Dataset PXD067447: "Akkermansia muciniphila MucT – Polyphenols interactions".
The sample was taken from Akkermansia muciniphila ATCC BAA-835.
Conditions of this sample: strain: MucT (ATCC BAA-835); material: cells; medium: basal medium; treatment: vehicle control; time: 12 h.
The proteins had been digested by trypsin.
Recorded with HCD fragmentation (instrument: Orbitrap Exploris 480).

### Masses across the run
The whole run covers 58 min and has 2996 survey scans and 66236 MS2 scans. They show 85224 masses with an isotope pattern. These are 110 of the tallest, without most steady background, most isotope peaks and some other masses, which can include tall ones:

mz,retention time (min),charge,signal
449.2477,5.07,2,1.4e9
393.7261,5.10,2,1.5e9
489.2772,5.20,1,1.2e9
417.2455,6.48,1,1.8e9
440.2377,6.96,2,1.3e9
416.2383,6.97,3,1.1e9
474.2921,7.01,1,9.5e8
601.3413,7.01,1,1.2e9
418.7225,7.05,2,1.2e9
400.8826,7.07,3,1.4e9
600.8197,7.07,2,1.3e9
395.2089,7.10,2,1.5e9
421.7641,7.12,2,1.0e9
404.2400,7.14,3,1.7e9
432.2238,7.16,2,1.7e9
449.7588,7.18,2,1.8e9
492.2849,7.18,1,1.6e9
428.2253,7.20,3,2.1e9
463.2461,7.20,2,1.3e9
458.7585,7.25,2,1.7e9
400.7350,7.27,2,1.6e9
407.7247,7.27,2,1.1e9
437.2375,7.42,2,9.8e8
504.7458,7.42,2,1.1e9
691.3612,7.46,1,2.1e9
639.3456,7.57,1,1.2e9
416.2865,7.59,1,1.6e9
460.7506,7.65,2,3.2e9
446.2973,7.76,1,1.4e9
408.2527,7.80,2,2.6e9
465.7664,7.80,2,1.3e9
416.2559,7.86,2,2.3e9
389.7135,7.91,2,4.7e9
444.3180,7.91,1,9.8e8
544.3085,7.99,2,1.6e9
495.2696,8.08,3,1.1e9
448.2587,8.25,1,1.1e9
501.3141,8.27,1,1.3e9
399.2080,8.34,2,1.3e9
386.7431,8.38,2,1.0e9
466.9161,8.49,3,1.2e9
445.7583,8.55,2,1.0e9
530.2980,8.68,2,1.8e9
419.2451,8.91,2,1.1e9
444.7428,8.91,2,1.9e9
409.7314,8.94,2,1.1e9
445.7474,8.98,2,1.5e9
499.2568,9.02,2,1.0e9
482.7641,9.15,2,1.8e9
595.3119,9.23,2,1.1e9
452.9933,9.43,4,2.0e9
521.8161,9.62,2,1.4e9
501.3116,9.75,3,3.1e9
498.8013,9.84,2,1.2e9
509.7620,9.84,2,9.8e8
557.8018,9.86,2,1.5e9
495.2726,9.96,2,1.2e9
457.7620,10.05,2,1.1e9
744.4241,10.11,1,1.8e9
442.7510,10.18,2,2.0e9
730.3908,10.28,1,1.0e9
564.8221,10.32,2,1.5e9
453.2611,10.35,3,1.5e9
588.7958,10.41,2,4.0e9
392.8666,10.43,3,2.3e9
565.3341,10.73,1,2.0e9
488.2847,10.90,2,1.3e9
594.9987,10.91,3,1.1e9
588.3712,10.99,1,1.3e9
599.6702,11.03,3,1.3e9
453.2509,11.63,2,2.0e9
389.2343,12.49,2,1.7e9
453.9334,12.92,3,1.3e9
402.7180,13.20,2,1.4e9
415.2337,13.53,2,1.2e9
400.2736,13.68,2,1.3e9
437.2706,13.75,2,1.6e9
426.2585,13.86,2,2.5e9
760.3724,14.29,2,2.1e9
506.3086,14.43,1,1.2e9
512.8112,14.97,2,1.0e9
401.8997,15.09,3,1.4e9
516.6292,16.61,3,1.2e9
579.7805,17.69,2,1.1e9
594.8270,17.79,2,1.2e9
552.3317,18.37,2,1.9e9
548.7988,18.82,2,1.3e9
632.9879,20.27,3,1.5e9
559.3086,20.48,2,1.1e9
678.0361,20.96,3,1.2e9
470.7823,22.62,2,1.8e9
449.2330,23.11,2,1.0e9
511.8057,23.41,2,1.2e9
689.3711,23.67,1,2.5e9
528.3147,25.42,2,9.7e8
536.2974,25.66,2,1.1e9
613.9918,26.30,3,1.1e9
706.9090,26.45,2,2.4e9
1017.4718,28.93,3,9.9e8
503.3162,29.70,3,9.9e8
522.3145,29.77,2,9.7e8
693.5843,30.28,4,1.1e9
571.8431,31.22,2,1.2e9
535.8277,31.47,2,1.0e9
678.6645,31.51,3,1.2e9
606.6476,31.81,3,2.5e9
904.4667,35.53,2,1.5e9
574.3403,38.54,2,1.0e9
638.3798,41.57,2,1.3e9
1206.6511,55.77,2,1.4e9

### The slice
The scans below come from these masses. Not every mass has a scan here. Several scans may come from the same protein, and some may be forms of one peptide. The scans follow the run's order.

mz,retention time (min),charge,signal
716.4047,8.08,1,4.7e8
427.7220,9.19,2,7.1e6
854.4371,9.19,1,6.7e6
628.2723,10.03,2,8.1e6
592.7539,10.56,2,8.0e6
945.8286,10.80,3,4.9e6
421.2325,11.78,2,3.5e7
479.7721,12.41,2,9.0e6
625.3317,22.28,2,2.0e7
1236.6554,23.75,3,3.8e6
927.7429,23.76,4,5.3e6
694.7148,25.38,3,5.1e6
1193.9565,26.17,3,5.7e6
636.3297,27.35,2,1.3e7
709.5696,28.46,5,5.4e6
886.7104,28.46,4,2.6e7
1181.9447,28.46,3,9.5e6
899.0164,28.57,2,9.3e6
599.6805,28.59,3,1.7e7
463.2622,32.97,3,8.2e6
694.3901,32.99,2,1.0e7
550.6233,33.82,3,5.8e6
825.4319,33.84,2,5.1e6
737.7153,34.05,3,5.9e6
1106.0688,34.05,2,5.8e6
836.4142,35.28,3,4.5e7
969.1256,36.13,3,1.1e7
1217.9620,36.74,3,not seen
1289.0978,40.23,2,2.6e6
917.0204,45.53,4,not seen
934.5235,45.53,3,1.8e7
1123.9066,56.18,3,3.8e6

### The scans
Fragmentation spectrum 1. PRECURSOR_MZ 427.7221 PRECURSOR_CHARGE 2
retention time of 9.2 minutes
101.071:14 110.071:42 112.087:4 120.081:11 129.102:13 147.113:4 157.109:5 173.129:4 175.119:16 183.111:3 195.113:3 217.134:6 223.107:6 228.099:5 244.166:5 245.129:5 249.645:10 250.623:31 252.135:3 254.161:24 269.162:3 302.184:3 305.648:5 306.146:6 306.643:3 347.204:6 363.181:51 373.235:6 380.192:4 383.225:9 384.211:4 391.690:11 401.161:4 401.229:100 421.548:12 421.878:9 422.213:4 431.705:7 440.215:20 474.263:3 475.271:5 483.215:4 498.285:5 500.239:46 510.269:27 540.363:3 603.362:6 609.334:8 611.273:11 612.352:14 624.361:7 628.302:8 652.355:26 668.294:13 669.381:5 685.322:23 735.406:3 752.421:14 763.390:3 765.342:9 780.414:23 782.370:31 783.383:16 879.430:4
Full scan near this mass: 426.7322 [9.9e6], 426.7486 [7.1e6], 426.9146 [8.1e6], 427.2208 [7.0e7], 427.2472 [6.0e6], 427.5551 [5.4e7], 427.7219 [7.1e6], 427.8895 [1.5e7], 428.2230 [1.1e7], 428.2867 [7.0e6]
First choice: GSTVYATR (probable)
Protein: Membrane protein insertase YidC (yidC, B2URJ4)
Assignments: {"y4+": 510.269, "y1+": 175.119, "y5+": 609.334, "y3+": 347.204, "b3-H2O+": 228.099, "y1-H2O+": 157.109, "immonium R-NH3": 112.087}
Probably mixed in: RPFPPGQHGMR, 3+, precursor 427.22. Ions: b2+ 254.161, y3+ 363.181, b3+ 401.229, b4+ 498.285, y4+ 500.239, y5+ 628.302, b6+ 652.355, y6+ 685.322, b7+ 780.414, y7+ 782.370, y8+ 879.430

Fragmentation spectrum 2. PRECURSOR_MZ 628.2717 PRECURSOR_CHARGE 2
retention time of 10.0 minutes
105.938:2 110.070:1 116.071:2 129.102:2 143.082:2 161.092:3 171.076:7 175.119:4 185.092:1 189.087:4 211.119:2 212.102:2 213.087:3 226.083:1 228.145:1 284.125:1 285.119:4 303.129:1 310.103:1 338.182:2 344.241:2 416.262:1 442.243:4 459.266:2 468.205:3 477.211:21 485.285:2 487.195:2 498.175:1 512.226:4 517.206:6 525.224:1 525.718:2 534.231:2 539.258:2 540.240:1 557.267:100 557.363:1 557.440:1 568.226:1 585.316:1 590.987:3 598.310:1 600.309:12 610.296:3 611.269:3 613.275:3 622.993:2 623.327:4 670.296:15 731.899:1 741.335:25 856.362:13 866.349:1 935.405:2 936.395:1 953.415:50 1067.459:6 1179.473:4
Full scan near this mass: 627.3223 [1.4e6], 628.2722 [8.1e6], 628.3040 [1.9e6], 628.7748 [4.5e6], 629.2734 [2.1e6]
First choice: STNPDAGTC[+71.0371]YR (probable)
Protein: Thiamine-phosphate synthase (thiE, B2UP54)
Assignments: {"y8+": 953.415, "y6+": 741.335, "y8++": 477.211, "y5+": 670.296, "y7+": 856.362, "b2-H2O+": 171.076, "y9+": 1067.459, "b2+": 189.087, "y1+": 175.119, "y3+": 512.226, "b3-H2O+": 285.119, "y4+": 613.275, "int PD": 213.087, "a2+": 161.092, "y8-H2O++": 468.205, "y9++": 534.231, "y9-NH3++": 525.718, "int NP": 212.102, "y2+": 338.182, "y8-H2O+": 935.405, "int PDA": 284.125, "y8-NH3+": 936.395, "int PD-CO": 185.092, "b3+": 303.129, "y9-H2O++": 525.224}

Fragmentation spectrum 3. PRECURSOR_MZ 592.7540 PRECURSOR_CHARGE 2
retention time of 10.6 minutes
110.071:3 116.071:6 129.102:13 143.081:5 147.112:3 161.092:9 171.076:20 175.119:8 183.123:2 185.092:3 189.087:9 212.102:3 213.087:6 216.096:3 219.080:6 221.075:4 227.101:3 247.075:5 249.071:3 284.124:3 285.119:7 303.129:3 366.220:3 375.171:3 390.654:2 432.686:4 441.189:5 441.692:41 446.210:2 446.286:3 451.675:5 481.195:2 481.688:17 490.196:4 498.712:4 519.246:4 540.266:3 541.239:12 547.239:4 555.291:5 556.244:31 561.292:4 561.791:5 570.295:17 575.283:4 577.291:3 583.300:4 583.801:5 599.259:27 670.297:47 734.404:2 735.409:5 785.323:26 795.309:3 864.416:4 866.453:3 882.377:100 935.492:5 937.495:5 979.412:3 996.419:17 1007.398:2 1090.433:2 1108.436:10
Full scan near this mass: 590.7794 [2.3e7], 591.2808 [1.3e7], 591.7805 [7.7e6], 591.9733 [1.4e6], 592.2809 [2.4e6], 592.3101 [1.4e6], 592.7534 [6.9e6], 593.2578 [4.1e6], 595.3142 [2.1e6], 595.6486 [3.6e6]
Compared with scan 2, the neutral mass is about 71.04 Da lighter. The peaks in common include that scan's b2+, b3+ and y1+. Shifted by that mass: that scan's y3+ to 441.189, y5+ to 599.259, y6+ to 670.297, y7+ to 785.323, y8+ to 882.377.
First choice: STNPDAGTCYR (secure)
Protein: Thiamine-phosphate synthase (thiE, B2UP54)
Assignments: {"y8+": 882.377, "y6+": 670.297, "y8++": 441.692, "y5+": 599.259, "y7+": 785.323, "b2-H2O+": 171.076, "y9+": 996.419, "a2+": 161.092, "b2+": 189.087, "y1+": 175.119, "b3-H2O+": 285.119, "int PD": 213.087, "y3+": 441.189, "y9-NH3++": 490.196, "y9++": 498.712, "y8-H2O++": 432.686, "int NP": 212.102, "int PD-CO": 185.092, "int PDA": 284.124, "int TN": 216.096, "b3+": 303.129}

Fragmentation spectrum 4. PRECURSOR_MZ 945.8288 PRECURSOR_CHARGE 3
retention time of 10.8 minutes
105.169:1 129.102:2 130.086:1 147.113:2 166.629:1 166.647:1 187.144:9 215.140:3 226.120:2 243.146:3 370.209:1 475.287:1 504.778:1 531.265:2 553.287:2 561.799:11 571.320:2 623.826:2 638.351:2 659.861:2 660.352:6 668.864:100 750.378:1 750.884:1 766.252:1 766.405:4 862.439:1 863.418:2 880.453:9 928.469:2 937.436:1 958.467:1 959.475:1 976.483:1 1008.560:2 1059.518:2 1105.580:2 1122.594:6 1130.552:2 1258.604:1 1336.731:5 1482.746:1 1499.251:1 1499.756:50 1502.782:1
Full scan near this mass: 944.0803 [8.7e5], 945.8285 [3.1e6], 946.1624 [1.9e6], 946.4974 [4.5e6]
First choice: unidentified

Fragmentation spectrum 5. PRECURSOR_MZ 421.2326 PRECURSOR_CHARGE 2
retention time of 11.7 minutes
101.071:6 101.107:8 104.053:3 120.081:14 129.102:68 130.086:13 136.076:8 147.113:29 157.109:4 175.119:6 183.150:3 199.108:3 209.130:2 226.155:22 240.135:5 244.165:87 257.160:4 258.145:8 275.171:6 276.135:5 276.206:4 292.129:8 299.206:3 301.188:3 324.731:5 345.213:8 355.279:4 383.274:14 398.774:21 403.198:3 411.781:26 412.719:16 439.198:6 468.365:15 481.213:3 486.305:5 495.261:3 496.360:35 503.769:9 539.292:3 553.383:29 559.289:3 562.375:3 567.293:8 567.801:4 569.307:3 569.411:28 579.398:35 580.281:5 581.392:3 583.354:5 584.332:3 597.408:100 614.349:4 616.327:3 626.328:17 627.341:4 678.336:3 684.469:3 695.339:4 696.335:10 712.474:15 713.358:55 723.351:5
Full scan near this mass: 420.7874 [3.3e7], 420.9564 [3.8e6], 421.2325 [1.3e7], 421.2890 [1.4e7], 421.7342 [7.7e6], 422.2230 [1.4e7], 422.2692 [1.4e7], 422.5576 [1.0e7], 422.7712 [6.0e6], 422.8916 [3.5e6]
First choice: KSGFFQK (secure)
Protein: Membrane protein insertase YidC (yidC, B2URJ4)
Assignments: {"y1-H2O+": 129.102, "y6+": 713.358, "y1+": 147.113, "y5+": 626.328, "prec-NH3++": 412.719, "immonium F": 120.081, "y1-NH3+": 130.086, "y6-NH3+": 696.335, "int SGF": 292.129, "y2-NH3+": 258.145, "a1+": 101.107, "b5+": 567.293, "int SGFF": 439.198, "y2+": 275.171, "immonium Q": 101.071, "y2-H2O+": 257.160, "y4+": 569.307, "b4-NH3+": 403.198, "b2-NH3+": 199.108}
Probably mixed in: RIIITPK, 2+, precursor 420.79. Ions: y2+ 244.165, y3+ 345.213, b3+ 383.274, b4+ 496.360, b5+ 597.408, y6+ 684.469

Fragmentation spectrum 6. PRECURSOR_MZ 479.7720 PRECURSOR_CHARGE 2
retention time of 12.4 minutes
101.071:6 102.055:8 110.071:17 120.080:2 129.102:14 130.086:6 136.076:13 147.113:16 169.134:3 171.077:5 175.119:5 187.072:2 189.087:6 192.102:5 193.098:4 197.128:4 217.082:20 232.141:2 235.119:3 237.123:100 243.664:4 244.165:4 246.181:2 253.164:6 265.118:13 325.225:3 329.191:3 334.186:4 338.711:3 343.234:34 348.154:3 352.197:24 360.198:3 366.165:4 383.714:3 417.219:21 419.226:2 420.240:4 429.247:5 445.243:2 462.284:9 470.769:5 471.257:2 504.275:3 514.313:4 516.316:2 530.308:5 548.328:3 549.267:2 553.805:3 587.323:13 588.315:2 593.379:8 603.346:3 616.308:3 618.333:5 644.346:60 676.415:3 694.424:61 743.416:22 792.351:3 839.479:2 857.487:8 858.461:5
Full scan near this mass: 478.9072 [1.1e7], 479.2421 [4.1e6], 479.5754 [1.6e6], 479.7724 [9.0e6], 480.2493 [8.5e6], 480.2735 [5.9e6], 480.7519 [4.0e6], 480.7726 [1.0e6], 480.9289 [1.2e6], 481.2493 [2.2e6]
First choice: TYTLHPVK (secure)
Protein: Membrane protein insertase YidC (yidC, B2URJ4)
Assignments: {"a2+": 237.123, "y6+": 694.424, "y3+": 343.234, "int TLH": 352.197, "immonium H": 110.071, "y1+": 147.113, "y1-H2O+": 129.102, "immonium Y": 136.076, "b2+": 265.118, "y4-H2O+": 462.284, "y7+": 857.487, "y5+": 593.379, "y1-NH3+": 130.086, "prec-H2O++": 470.769, "y7++": 429.247, "int PV": 197.128, "y7-H2O++": 420.240, "b3+": 366.165, "int HPV": 334.186, "int HP": 235.119, "y3-H2O+": 325.225, "y6-H2O++": 338.711, "y6-H2O+": 676.415, "int PV-CO": 169.134, "b5+": 616.308, "b3-H2O+": 348.154, "prec-NH3++": 471.257, "y2+": 246.181, "a5+": 588.315, "y7-H2O+": 839.479}

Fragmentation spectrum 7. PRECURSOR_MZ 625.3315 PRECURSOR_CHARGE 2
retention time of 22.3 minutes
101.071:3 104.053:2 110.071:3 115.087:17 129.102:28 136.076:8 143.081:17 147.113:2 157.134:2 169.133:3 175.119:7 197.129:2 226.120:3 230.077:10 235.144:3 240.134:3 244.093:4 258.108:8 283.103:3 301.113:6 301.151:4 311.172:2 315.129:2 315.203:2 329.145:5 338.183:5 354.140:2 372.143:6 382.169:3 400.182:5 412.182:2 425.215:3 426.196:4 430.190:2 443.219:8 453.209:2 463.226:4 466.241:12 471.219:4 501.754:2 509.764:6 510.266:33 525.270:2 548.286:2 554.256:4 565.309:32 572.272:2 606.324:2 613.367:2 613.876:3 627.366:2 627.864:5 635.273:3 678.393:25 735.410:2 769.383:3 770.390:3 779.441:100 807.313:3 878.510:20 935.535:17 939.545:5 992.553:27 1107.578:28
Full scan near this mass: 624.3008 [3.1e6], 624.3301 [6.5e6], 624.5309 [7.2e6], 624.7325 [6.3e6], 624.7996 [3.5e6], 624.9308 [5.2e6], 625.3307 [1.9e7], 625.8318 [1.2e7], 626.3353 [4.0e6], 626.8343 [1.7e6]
First choice: AADGGVTIVQYR (secure)
Protein: Thiamine-phosphate synthase (thiE, B2UP54)
Assignments: {"y6+": 779.441, "y4+": 565.309, "y10+": 1107.578, "y9+": 992.553, "y5+": 678.393, "y7+": 878.510, "a2+": 115.087, "b2+": 143.081, "y8+": 935.535, "y3+": 466.241, "int DGG": 230.077, "immonium Y": 136.076, "b3+": 258.108, "y1+": 175.119, "int ADGG": 301.113, "int DGGV": 329.145, "y2+": 338.183, "b6+": 471.219, "int ADG": 244.093, "b7-H2O+": 554.256, "immonium Q": 101.071, "y4-NH3+": 548.286, "b5-H2O+": 354.140, "b4+": 315.129, "b6-H2O+": 453.209, "b7+": 572.272}

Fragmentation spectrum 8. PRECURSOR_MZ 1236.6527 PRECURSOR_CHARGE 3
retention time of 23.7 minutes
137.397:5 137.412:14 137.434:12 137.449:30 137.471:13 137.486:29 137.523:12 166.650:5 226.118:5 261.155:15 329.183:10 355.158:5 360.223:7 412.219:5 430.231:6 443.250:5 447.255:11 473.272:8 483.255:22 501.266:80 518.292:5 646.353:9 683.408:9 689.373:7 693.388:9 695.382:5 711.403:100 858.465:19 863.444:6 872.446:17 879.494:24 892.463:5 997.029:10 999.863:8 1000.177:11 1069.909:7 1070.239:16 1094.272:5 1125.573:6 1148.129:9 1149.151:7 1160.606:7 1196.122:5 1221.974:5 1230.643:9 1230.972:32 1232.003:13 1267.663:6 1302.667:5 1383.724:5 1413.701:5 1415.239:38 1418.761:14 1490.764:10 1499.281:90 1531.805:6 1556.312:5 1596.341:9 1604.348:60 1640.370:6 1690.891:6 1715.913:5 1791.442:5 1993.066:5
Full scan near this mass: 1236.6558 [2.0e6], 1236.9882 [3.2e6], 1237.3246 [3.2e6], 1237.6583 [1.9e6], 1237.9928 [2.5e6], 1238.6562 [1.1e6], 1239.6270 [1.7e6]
First choice: KAETAPIPAPQAAAAAANAPVAGVRPGAGTSAPEQASVNK (probable)
Protein: Membrane protein insertase YidC (yidC, B2URJ4)
Assignments: {"b7+": 711.403, "y33++": 1499.281, "b5+": 501.266, "y35++": 1604.348, "y31++": 1415.239, "prec-NH3+++": 1230.972, "b9+": 879.494, "b5-H2O+": 483.255, "b19++": 858.465, "y8+": 872.446, "y2+": 261.155, "b32++": 1418.761, "y4+": 447.255, "b3+": 329.183, "y21++": 997.029, "y33-NH3++": 1490.764, "y6+": 646.353, "a7+": 683.408, "prec-H2O+++": 1230.643, "b7-H2O+": 693.388, "b25++": 1148.129, "a5+": 473.272, "y25++": 1160.606, "y3+": 360.223, "b4+": 430.231, "y18++": 863.444, "b34++": 1531.805, "b19+": 1715.913, "int PQ": 226.118, "y21+": 1993.066, "y29++": 1302.667, "y5+": 518.292, "y15+": 1413.701, "y26++": 1196.122, "b4-H2O+": 412.219}

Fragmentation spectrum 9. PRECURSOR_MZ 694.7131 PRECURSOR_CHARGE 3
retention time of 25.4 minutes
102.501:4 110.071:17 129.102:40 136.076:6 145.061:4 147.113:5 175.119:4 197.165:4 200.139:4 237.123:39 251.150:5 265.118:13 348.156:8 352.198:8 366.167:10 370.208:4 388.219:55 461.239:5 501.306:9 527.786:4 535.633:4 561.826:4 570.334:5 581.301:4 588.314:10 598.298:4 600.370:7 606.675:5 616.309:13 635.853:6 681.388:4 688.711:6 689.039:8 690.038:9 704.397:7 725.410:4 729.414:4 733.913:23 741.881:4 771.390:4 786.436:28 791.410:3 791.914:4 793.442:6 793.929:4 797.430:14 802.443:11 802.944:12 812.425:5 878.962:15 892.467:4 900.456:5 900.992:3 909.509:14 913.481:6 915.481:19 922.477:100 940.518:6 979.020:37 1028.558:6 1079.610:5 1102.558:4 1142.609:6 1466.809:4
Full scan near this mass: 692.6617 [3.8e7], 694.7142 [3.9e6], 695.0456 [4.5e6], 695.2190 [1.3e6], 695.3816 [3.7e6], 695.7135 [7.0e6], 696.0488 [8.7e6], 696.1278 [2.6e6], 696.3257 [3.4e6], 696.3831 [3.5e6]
Against scan 6, the neutral mass is about 1123.59 Da heavier. The peaks in common include that scan's b2+, b3+, b5+ and y1+. Shifted by that mass: scan 6's y3+ to 1466.809 (y14+ here).
First choice: TYTLHPVKNLEGEVLPGSK (secure)
Protein: Membrane protein insertase YidC (yidC, B2URJ4)
Assignments: {"y4+": 388.219, "y1-H2O+": 129.102, "a2+": 237.123, "y8+": 786.436, "y14++": 733.913, "y9+": 915.481, "immonium H": 110.071, "y17++": 909.509, "b2+": 265.118, "b5+": 616.309, "y15++ M+1": 802.944, "y15++": 802.443, "a5+": 588.314, "b3+": 366.167, "y5+": 501.306, "prec-NH3+++": 689.039, "int TLH": 352.198, "b3-H2O+": 348.156, "y6+": 600.370, "y12++": 635.853, "immonium Y": 136.076, "y10+": 1028.558, "y11+": 1142.609, "y15-H2O++": 793.442, "b8+": 940.518, "prec-H2O+++": 688.711, "int LH": 251.150, "y1+": 147.113, "y17+++": 606.675, "b4-H2O+": 461.239, "b7+": 812.425, "int PVKNLE": 681.388, "int GS": 145.061, "y15-NH3++": 793.929, "b9++": 527.786, "y4-H2O+": 370.208, "y14+": 1466.809, "b14++ M+1": 791.914, "y7+": 729.414, "b13++": 741.881, "b5-H2O+": 598.298, "b14++": 791.410, "y17-NH3++": 900.992}

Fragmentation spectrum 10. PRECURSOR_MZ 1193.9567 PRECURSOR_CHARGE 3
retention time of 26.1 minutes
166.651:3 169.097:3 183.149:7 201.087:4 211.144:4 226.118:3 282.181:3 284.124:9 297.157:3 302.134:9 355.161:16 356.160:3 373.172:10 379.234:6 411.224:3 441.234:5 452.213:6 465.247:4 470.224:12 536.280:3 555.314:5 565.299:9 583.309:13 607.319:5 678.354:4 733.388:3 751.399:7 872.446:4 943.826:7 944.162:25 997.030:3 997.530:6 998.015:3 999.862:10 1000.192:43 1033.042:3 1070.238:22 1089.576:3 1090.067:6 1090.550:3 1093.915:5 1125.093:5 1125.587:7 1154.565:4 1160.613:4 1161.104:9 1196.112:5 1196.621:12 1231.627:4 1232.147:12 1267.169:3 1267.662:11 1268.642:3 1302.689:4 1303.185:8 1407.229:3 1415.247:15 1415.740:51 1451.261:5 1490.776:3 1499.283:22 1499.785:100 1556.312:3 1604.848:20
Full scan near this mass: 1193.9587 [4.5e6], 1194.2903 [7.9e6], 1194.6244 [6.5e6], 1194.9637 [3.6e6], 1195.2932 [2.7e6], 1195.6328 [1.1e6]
Relative to scan 8, this peptide measures about 128.09 Da lighter. The peaks in common include scan 8's y8+, y21++, y25++, y26++, y29++, y31++ and y33++. Moved by the same mass: that scan's b4+ to 302.134 (b3+ here), b5+ to 373.172 (b4+ here), b7+ to 583.309 (b6+ here), b9+ to 751.399 (b8+ here).
First choice: AETAPIPAPQAAAAAANAPVAGVRPGAGTSAPEQASVNK (probable)
Protein: Membrane protein insertase YidC (yidC, B2URJ4)
Assignments: {"y33++": 1499.283, "b4-H2O+": 355.161, "y31++": 1415.247, "b6+": 583.309, "b5+": 470.224, "b27++": 1196.621, "b4+": 373.172, "b6-H2O+": 565.299, "b3-H2O+": 284.124, "b3+": 302.134, "b26++": 1161.104, "y29++ M+1": 1303.185, "y24++ M+1": 1125.587, "b8+": 751.399, "int APIP": 379.234, "b5-H2O+": 452.213, "y21++ M+1": 997.530, "y26++": 1196.112, "a6+": 555.314, "y24++": 1125.093, "y25++": 1160.613, "b2+": 201.087, "y8+": 872.446, "y27++": 1231.627, "int PAPQA": 465.247, "y29++": 1302.689, "int PAPQAA": 536.280, "y28++": 1267.169, "b8-H2O+": 733.388, "y23++": 1089.576, "y21++": 997.030, "int PGA": 226.118, "y33-NH3++": 1490.776, "int APQ": 297.157, "int API": 282.181}

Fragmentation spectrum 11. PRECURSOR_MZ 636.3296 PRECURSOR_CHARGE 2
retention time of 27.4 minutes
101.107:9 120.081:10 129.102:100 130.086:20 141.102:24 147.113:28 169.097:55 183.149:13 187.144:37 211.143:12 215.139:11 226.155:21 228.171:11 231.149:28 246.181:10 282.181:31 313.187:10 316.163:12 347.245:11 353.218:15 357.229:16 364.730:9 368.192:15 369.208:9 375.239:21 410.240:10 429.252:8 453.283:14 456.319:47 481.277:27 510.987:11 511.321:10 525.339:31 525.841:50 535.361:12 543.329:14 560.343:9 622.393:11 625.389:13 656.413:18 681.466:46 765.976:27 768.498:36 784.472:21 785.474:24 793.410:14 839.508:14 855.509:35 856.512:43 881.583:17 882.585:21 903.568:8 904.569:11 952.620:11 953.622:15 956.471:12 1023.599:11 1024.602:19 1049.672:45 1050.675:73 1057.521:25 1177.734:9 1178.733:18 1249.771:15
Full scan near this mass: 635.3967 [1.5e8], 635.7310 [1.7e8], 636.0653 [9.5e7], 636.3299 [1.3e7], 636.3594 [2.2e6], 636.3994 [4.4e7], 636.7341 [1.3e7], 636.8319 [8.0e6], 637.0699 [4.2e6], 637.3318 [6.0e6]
First choice: TLTYDIYTGPK (probable)
Protein: Membrane protein insertase YidC (yidC, B2URJ4)
Assignments: {"y1-H2O+": 129.102, "a2+": 187.144, "y1+": 147.113, "y9+": 1057.521, "y2-H2O+": 226.155, "y1-NH3+": 130.086, "y7+": 793.410, "y8+": 956.471, "b2+": 215.139, "immonium K": 101.107}
Probably mixed in: KVFPAIAGAPALSPKPLVK, 3+, precursor 635.40. Ions: b2+ 228.171, y2+ 246.181, b3+ 375.239, y4+ 456.319, b5+ 543.329, b6+ 656.413, y6+ 681.466, y7+ 768.498, b8+ 784.472, b9+ 855.509, y8+ 881.583, y9+ 952.620, b11+ 1023.599, y10+ 1049.672, y12+ 1177.734

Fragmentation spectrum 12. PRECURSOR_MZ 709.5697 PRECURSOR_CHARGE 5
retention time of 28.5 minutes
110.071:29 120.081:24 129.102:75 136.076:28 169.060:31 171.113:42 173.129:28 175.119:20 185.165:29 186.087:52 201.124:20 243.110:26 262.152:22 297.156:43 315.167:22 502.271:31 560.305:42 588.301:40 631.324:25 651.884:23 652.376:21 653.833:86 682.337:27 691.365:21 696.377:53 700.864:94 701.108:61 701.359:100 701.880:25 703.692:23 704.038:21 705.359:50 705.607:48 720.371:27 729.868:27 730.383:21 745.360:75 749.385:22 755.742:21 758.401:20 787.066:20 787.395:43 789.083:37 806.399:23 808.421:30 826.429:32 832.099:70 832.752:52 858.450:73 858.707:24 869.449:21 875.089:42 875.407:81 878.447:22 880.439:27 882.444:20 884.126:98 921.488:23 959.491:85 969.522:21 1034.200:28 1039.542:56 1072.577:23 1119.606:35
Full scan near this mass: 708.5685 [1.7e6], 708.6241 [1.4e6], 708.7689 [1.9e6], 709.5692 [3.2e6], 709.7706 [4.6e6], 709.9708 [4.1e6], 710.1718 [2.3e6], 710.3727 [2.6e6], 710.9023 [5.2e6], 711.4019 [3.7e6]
First choice: IGGSIGTVTLHNDIVDSQKVADHNITINEAQQR (probable)
Protein: Membrane protein insertase YidC (yidC, B2URJ4)
Assignments: {"y11-NH3++": 653.833, "y8+": 959.491, "y6+": 745.360, "y7+": 858.450, "y28+++": 1039.542, "b4-H2O+": 297.156, "b2+": 171.113, "y4+": 502.271, "immonium H": 110.071, "y5+": 631.324, "y9+": 1072.577, "b4+": 315.167, "y23+++": 882.444, "y1+": 175.119}

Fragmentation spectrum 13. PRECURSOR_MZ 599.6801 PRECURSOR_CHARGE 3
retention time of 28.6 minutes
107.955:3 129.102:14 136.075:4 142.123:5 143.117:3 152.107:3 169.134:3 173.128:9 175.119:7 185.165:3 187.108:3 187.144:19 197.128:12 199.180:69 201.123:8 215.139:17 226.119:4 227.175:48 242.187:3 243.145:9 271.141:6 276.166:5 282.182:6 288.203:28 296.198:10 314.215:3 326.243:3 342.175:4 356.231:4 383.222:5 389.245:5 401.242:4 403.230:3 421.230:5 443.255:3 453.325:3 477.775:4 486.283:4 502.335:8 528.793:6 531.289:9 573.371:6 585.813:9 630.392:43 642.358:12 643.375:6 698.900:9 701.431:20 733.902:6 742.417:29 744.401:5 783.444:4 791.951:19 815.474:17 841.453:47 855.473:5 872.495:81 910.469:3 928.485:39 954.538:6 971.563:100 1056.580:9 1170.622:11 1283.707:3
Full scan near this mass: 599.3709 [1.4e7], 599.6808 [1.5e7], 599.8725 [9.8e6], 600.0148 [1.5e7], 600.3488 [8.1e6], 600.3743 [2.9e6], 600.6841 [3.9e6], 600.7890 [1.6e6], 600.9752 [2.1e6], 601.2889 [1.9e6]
First choice: LTVSLLNKSPNVQDLR (secure)
Protein: Membrane protein insertase YidC (yidC, B2URJ4)
Assignments: {"y7+": 841.453, "y8+": 928.485, "y13++": 742.417, "y2+": 288.203, "a2+": 187.144, "y14++": 791.951, "b2+": 215.139, "b2-H2O+": 197.128, "y11++": 642.358, "y10+": 1170.622, "b3-H2O+": 296.198, "y4+": 531.289, "y12++": 698.900, "y9+": 1056.580, "y10++": 585.813, "y1+": 175.119, "y9++": 528.793, "y13-NH3++": 733.902, "y7++": 421.230, "y6+": 744.401, "int LNK": 356.231, "int NVQ": 342.175, "y14-NH3++": 783.444, "b4+": 401.242, "y3+": 403.230, "y8-H2O+": 910.469, "y11+": 1283.707}
Probably mixed in: LIVGNAGALITR, 2+, precursor 599.37. Ions: b2+ 227.175, y2+ 276.166, b3+ 326.243, y4+ 502.335, y5+ 573.371, y6+ 630.392, y7+ 701.431, y8+ 815.474, y9+ 872.495, y10+ 971.563

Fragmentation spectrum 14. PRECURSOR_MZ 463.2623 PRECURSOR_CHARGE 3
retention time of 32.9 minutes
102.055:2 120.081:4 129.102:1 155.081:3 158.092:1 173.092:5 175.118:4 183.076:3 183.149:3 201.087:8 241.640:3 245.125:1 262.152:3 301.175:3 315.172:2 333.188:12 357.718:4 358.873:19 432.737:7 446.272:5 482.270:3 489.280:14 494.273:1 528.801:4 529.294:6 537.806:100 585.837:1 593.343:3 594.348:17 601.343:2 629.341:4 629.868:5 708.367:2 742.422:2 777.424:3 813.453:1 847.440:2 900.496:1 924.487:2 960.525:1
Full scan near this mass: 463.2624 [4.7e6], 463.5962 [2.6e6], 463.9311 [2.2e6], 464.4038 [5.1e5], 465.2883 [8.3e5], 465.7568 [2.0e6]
First choice: EALPIRDFLASR (secure)
Protein: Thiamine-phosphate synthase (thiE, B2UP54)
Assignments: {"y9++": 537.806, "y9+++": 358.873, "y10++": 594.348, "y8++": 489.280, "y3+": 333.188, "b2+": 201.087, "y7++": 432.737, "y9-NH3++": 529.294, "a2+": 173.092, "y11++": 629.868, "y4+": 446.272, "y9-H2O++": 528.801, "immonium F": 120.081, "y1+": 175.118, "int PIRDF": 629.341, "b2-H2O+": 183.076, "int PIRD": 482.270, "y5+": 593.343, "b7-H2O+": 777.424, "y2+": 262.152, "y6+": 708.367, "b8-H2O+": 924.487, "a1+": 102.055, "int PIRDFL": 742.422, "y7-NH3+": 847.440, "y10-NH3++": 585.837, "y2-NH3+": 245.125, "y8-NH3+": 960.525, "y1-NH3+": 158.092}

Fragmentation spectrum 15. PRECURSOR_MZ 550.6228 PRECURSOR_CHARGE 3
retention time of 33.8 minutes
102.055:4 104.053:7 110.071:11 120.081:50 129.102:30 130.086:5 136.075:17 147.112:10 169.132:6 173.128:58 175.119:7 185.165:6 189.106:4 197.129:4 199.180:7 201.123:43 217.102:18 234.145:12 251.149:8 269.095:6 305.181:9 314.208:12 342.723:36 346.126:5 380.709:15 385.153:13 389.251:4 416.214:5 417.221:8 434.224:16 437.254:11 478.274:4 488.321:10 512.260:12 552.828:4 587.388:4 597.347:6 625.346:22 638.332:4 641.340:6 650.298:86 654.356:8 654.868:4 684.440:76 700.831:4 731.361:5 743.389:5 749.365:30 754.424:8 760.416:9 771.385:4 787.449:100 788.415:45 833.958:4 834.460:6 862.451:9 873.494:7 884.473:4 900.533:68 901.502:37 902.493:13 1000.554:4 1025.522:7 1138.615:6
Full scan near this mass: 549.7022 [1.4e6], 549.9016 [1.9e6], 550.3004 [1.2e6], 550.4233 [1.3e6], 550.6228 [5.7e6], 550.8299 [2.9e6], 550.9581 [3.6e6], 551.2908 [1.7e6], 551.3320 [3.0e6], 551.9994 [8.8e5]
First choice: FNLHLYLVTDEASK (secure)
Protein: Thiamine-phosphate synthase (thiE, B2UP54)
Assignments: {"y6+": 650.298, "immonium F": 120.081, "b6+": 788.415, "b7+": 901.502, "y7+": 749.365, "y1-H2O+": 129.102, "b5+": 625.346, "immonium Y": 136.075, "y4+": 434.224, "b4+": 512.260, "y2+": 234.145, "int LVT": 314.208, "immonium H": 110.071, "y1+": 147.112, "y3+": 305.181, "a6+": 760.416, "y8+": 862.451, "a7+": 873.494, "y9+": 1025.522, "a5+": 597.347, "y13-NH3++": 743.389, "y7-H2O+": 731.361, "int TDE": 346.126, "y4-H2O+": 416.214, "y1-NH3+": 130.086, "int NLHL": 478.274, "y11++": 638.332, "b7-NH3+": 884.473, "b8+": 1000.554, "immonium E": 102.055, "b6-NH3+": 771.385}

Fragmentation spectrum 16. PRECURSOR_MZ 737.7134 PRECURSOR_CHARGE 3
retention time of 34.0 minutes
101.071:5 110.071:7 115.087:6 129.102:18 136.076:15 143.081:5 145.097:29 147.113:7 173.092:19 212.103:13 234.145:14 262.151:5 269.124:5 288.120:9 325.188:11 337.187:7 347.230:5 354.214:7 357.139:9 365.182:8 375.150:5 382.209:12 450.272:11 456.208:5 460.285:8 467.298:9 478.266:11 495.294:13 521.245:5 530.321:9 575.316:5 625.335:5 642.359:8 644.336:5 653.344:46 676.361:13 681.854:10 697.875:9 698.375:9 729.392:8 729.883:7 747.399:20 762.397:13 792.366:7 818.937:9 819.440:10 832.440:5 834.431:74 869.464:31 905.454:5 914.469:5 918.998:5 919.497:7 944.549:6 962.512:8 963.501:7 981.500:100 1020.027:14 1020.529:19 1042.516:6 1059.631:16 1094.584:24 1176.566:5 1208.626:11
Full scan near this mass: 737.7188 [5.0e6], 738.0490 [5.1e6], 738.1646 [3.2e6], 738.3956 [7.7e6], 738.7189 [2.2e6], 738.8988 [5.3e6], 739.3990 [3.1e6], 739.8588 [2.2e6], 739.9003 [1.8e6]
First choice: TADSVTLEGYDPARQLFISK (secure)
Protein: Membrane protein insertase YidC (yidC, B2URJ4)
Assignments: {"y15++": 869.464, "a2+": 145.097, "b2+": 173.092, "y18++ M+1": 1020.529, "y1-H2O+": 129.102, "y9+": 1059.631, "immonium Y": 136.076, "y18++": 1020.027, "y2+": 234.145, "y13++": 762.397, "y14++ M+1": 819.440, "y12++ M+1": 698.375, "b3+": 288.120, "y12++": 697.875, "y14++": 818.937, "b4-H2O+": 357.139, "y9++": 530.321, "y17++": 962.512, "y16++ M+1": 919.497, "y1+": 147.113, "y16++": 918.998, "immonium Q": 101.071, "b4+": 375.150, "y3+": 347.230, "b5-H2O+": 456.208}
Probably mixed in: LGPNLFSATDVVSR, 2+, precursor 738.40. Ions: y2+ 262.151, b4+ 382.209, y4+ 460.285, b5+ 495.294, y5+ 575.316, b6+ 642.359, y6+ 676.361, b7+ 729.392, y7+ 747.399, y8+ 834.431, y9+ 981.500, y10+ 1094.584, y11+ 1208.626

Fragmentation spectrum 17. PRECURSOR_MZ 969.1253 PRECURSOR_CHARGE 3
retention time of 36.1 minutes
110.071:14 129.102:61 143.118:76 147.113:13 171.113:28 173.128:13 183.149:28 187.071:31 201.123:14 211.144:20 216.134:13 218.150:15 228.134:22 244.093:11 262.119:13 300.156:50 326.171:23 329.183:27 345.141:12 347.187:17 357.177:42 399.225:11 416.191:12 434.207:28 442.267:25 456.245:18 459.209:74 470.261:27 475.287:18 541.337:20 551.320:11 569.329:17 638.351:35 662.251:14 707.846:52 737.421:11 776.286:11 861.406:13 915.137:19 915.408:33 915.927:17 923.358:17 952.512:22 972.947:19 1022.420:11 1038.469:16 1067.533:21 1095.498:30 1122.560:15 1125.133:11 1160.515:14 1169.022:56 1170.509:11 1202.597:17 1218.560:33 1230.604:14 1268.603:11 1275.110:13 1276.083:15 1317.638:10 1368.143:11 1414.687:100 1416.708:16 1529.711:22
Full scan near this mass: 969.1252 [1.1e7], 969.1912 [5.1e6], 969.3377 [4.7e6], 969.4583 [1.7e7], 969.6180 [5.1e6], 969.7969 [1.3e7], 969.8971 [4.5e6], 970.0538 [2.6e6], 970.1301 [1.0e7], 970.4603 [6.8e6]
First choice: GIGELVFNMDATQDPSYDNTVYKEAK (secure)
Protein: Membrane protein insertase YidC (yidC, B2URJ4)
Assignments: {"y12+": 1414.687, "a2+": 143.118, "y1-H2O+": 129.102, "y20++": 1169.022, "y12++": 707.846, "int IGE": 300.156, "b4+": 357.177, "y5+": 638.351, "y21++": 1218.560, "int GE": 187.071, "y19++": 1095.498, "b2+": 171.113, "b5+": 470.261, "y3-H2O+": 329.183, "a5+": 442.267, "b3+": 228.134, "y8+": 952.512, "y13+": 1529.711, "y9+": 1067.533, "a6+": 541.337, "y17++": 972.947, "y4+": 475.287, "b6+": 569.329, "y18++": 1038.469, "y2+": 218.150, "y10+": 1230.604, "y20-NH3++": 1160.515, "y2-NH3+": 201.123, "y22++": 1275.110, "int FN": 262.119, "y1+": 147.113, "int TQD": 345.141, "y6+": 737.421, "int GELV": 399.225, "y24++": 1368.143, "int QD": 244.093, "b6-H2O+": 551.320, "y11+": 1317.638}

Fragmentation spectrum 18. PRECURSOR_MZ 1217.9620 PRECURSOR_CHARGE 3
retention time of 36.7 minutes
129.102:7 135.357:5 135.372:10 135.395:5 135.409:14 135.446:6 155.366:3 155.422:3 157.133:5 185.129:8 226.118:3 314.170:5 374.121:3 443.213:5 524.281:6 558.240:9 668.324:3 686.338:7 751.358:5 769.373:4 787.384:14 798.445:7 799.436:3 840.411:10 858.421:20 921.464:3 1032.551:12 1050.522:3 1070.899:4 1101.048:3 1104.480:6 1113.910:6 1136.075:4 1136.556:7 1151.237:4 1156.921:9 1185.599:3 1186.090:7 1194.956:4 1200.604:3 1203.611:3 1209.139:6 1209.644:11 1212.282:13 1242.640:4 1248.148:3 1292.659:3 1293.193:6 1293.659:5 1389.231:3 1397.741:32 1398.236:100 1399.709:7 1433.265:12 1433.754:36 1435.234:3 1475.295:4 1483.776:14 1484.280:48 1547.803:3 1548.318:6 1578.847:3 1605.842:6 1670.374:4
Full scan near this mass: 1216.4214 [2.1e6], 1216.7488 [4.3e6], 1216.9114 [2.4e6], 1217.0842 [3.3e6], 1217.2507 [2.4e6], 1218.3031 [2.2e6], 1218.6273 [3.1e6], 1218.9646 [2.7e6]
First choice: ALEEDKTAPITLVATQEVNGRQEPFITYTFNR (probable)
Protein: Membrane protein insertase YidC (yidC, B2URJ4)
Assignments: {"y24++ M+1": 1398.236, "y24++": 1397.741, "b8+": 858.421, "b7+": 787.384, "y26++": 1483.776, "prec-NH3+++": 1212.282, "y25++": 1433.265, "b8-H2O+": 840.411, "b5+": 558.240, "b2+": 185.129, "y20++ M+1": 1186.090, "b6+": 686.338, "a2+": 157.133, "b3+": 314.170, "b4+": 443.213, "b7-H2O+": 769.373, "y19++": 1136.075, "int EED": 374.121, "y20++": 1185.599, "y24-NH3++": 1389.231, "y22++": 1292.659, "y27++": 1547.803, "b6-H2O+": 668.324, "y15++": 921.464}

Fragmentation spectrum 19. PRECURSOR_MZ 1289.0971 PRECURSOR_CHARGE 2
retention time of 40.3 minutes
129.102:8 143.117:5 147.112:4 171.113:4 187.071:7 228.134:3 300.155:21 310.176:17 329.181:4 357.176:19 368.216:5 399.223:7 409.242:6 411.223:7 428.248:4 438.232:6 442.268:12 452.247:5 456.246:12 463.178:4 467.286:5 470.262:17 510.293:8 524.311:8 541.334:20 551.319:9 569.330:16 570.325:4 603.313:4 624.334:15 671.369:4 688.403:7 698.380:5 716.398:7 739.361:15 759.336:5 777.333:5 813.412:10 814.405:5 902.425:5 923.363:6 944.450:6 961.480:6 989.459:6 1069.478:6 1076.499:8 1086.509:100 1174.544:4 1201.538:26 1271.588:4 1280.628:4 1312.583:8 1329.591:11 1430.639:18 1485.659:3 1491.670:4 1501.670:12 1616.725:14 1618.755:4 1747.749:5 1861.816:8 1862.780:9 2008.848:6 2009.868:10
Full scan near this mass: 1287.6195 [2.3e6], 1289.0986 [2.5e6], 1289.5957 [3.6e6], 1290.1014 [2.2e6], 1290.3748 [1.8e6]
Compared with scan 17, this peptide measures about 328.17 Da lighter. Recurring here: that scan's b2+, b3+, b4+, b5+, b6+ and y1+. Shifted by that mass: scan 17's y5+ to 310.176 (y2+ here), y6+ to 409.242 (y3+ here), y8+ to 624.334 (y5+ here), y9+ to 739.361 (y6+ here), y10+ to 902.425 (y7+ here).
First choice: GIGELVFNMDATQDPSYDNTVYK (secure)
Protein: Membrane protein insertase YidC (yidC, B2URJ4)
Assignments: {"y9+": 1086.509, "y10+": 1201.538, "int IGE": 300.155, "a6+": 541.334, "b4+": 357.176, "y12+": 1430.639, "b5+": 470.262, "y2+": 310.176, "b6+": 569.330, "y6+": 739.361, "y5+": 624.334, "y14+": 1616.725, "y13+": 1501.670, "a5+": 442.268, "y11+": 1329.591, "b8-NH3+": 813.412, "y17+ M+1": 2009.868, "b6-H2O+": 551.319, "y11-NH3+": 1312.583, "y4+": 510.293, "b10+": 1076.499, "y1-H2O+": 129.102, "int GELV": 399.223, "b7+": 716.398, "int GE": 187.071, "a7+": 688.403, "y3+": 409.242, "y17+": 2008.848, "b9+": 961.480, "b9-NH3+": 944.450, "y9-NH3+": 1069.478, "y8+": 989.459, "b7-H2O+": 698.380, "y15+": 1747.749, "b5-H2O+": 452.247, "a2+": 143.117, "y7+": 902.425, "b2+": 171.113, "a4+": 329.181, "int DPSY": 463.178, "y1+": 147.112, "b14+": 1491.670, "b3+": 228.134}

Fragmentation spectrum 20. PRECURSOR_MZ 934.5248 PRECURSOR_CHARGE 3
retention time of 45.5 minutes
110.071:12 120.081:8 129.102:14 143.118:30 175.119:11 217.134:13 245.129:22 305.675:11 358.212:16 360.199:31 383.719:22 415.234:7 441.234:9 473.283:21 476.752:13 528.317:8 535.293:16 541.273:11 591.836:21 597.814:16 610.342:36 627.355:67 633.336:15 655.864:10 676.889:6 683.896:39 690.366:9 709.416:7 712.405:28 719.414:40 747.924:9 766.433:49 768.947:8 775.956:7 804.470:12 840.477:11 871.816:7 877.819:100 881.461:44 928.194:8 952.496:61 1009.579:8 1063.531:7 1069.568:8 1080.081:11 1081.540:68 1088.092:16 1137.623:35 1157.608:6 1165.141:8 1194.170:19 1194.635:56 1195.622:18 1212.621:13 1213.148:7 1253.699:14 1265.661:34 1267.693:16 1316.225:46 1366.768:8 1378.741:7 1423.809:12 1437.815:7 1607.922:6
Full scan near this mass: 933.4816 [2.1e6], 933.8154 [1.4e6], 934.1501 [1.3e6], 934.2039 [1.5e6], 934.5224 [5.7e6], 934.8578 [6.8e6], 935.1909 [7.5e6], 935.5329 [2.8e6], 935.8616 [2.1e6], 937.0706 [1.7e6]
First choice: GIPFIVNNRIDLALALEADGVHIGQR (secure)
Protein: Thiamine-phosphate synthase (thiE, B2UP54)
Assignments: {"y24+++": 877.819, "y10+": 1081.540, "y9+": 952.496, "y11+": 1194.635, "y7+": 766.433, "y24++": 1316.225, "y8+": 881.461, "y5+": 610.342, "y21++": 1137.623, "y12+": 1265.661, "y3+": 360.199, "a2+": 143.118, "b13++": 712.405, "int PF": 245.129, "y7++": 383.719, "y4+": 473.283, "y22++": 1194.170, "y11++": 597.814, "y23++": 1267.693, "y20++": 1088.092, "int IPF": 358.212, "y12++": 633.336, "int PF-CO": 217.134, "y9++": 476.752, "immonium H": 110.071, "b13+": 1423.809, "b15++": 804.470, "y10++": 541.273, "y1+": 175.119, "y5++": 305.675, "y8++": 441.234, "immonium F": 120.081, "b22++": 1165.141, "b5+": 528.317, "b14++": 768.947, "y6+": 709.416, "y10-H2O+": 1063.531, "b4+": 415.234, "y13+": 1378.741, "b12++": 676.889, "b15+": 1607.922}

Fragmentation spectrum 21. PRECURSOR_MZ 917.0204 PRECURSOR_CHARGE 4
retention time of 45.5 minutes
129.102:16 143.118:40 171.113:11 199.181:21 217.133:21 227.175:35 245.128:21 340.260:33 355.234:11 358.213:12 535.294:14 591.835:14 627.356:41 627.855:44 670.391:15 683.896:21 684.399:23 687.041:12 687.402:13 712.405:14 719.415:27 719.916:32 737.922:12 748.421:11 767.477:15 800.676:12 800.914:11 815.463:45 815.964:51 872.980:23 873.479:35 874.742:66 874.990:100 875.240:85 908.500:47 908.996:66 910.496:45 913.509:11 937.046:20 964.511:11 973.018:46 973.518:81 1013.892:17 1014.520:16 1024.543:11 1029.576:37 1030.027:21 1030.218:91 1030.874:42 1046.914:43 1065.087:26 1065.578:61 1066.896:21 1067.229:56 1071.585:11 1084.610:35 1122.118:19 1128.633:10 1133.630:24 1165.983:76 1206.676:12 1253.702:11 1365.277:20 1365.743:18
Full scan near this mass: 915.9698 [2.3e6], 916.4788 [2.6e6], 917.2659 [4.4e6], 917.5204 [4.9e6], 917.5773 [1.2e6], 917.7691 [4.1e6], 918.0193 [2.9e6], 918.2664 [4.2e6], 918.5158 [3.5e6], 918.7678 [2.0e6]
Compared with scan 20, this peptide measures about 863.50 Da heavier. The peaks in common include that scan's b13++. Moved by the same mass, divided by the ion's charge: that scan's y7++ to 815.463 (y15++ here), y8++ to 872.980 (y16++ here), y9++ to 908.500 (y17++ here), y10++ to 973.018 (y18++ here), y11++ to 1029.576 (y19++ here).
First choice: GIPFIVNNRIDLALALEADGVHIGQRDLPVPSVR (probable)
Protein: Thiamine-phosphate synthase (thiE, B2UP54)
Assignments: {"y18++ M+1": 973.518, "y17++ M+1": 908.996, "y15++ M+1": 815.964, "y17++": 908.500, "y18++": 973.018, "y15++": 815.463, "a2+": 143.118, "y19++": 1029.576, "y16++ M+1": 873.479, "y20++": 1065.087, "y16++": 872.980, "y7+": 767.477, "b13++": 712.405, "y11-NH3+": 1206.676, "y18-NH3++": 964.511, "b2+": 171.113}

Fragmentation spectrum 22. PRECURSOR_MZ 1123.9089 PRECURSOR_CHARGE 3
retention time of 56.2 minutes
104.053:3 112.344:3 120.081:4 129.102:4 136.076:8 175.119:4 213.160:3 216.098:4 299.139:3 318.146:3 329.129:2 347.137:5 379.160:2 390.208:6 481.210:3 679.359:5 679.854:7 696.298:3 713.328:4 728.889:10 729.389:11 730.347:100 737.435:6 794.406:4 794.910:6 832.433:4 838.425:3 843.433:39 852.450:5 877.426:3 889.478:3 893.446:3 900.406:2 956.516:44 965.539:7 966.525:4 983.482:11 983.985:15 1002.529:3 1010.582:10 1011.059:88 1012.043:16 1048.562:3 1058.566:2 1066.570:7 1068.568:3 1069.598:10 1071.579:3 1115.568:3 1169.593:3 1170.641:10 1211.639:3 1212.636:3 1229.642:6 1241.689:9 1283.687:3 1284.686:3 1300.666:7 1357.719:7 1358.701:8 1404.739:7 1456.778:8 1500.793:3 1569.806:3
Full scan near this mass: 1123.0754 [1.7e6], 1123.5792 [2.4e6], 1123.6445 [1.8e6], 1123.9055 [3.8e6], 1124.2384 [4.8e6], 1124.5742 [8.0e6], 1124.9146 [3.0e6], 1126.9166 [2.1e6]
First choice: VLEGPLQDLTYAGVMSQYYATILLPQDQSR (secure)
Protein: Membrane protein insertase YidC (yidC, B2URJ4)
Assignments: {"y6+": 730.347, "y8+": 956.516, "y7+": 843.433, "y10+": 1170.641, "y9+": 1069.598, "y11+": 1241.689, "b14+": 1456.778, "immonium Y": 136.076, "b12+": 1300.666, "y12+": 1404.739, "b13+": 1357.719, "b10+": 1066.570, "b9+": 965.539, "y3+": 390.208, "b11+": 1229.642, "int MSQ": 347.137, "b8+": 852.450, "y1+": 175.119, "int SQ": 216.098, "y6-NH3+": 713.328, "b10-H2O+": 1048.562, "int VMS": 318.146, "immonium M": 104.053, "b2+": 213.160, "b11-NH3+": 1212.636, "b11-H2O+": 1211.639, "b15-H2O+": 1569.806, "int SQY": 379.160, "int MSQ-H2O": 329.129}

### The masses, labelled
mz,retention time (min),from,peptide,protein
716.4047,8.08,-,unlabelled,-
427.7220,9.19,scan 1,GSTVYATR,yidC
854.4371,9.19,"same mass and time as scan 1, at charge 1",GSTVYATR,yidC
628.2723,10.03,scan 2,STNPDAGTC[+71.0371]YR,thiE
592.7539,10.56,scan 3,STNPDAGTCYR,thiE
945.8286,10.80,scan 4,unlabelled,-
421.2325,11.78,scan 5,KSGFFQK,yidC
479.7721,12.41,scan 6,TYTLHPVK,yidC
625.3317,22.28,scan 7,AADGGVTIVQYR,thiE
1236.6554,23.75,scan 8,KAETAPIPAPQAAAAAANAPVAGVRPGAGTSAPEQASVNK,yidC
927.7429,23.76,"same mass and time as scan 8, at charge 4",KAETAPIPAPQAAAAAANAPVAGVRPGAGTSAPEQASVNK,yidC
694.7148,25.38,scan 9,TYTLHPVKNLEGEVLPGSK,yidC
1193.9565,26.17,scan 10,AETAPIPAPQAAAAAANAPVAGVRPGAGTSAPEQASVNK,yidC
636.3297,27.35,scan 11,TLTYDIYTGPK,yidC
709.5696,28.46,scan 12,IGGSIGTVTLHNDIVDSQKVADHNITINEAQQR,yidC
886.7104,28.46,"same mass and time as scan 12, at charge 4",IGGSIGTVTLHNDIVDSQKVADHNITINEAQQR,yidC
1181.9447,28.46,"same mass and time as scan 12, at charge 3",IGGSIGTVTLHNDIVDSQKVADHNITINEAQQR,yidC
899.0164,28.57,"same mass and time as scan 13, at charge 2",LTVSLLNKSPNVQDLR,yidC
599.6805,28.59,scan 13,LTVSLLNKSPNVQDLR,yidC
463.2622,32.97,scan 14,EALPIRDFLASR,thiE
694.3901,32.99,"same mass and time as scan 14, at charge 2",EALPIRDFLASR,thiE
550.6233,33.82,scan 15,FNLHLYLVTDEASK,thiE
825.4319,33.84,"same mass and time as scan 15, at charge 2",FNLHLYLVTDEASK,thiE
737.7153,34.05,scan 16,TADSVTLEGYDPARQLFISK,yidC
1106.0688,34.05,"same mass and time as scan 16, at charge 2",TADSVTLEGYDPARQLFISK,yidC
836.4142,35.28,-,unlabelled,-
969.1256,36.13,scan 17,GIGELVFNMDATQDPSYDNTVYKEAK,yidC
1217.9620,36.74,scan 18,ALEEDKTAPITLVATQEVNGRQEPFITYTFNR,yidC
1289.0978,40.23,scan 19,GIGELVFNMDATQDPSYDNTVYK,yidC
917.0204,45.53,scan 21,GIPFIVNNRIDLALALEADGVHIGQRDLPVPSVR,thiE
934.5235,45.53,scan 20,GIPFIVNNRIDLALALEADGVHIGQR,thiE
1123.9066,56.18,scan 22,VLEGPLQDLTYAGVMSQYYATILLPQDQSR,yidC

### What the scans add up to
- Scans 1, 5, 6, 8, 9, 10, 11, 12, 13, 16, 17, 18, 19 and 22: 14 peptides of Membrane protein insertase YidC (yidC, B2URJ4). These scans cover residues 27-157, 159-197, 202-217, 269-306, 340-350 and 594-600 of its 628 residues.
- Scans 2, 3, 7, 14, 15, 20 and 21: 6 peptides of Thiamine-phosphate synthase (thiE, B2UP54). These scans cover residues 4-17 and 29-97 of its 204 residues.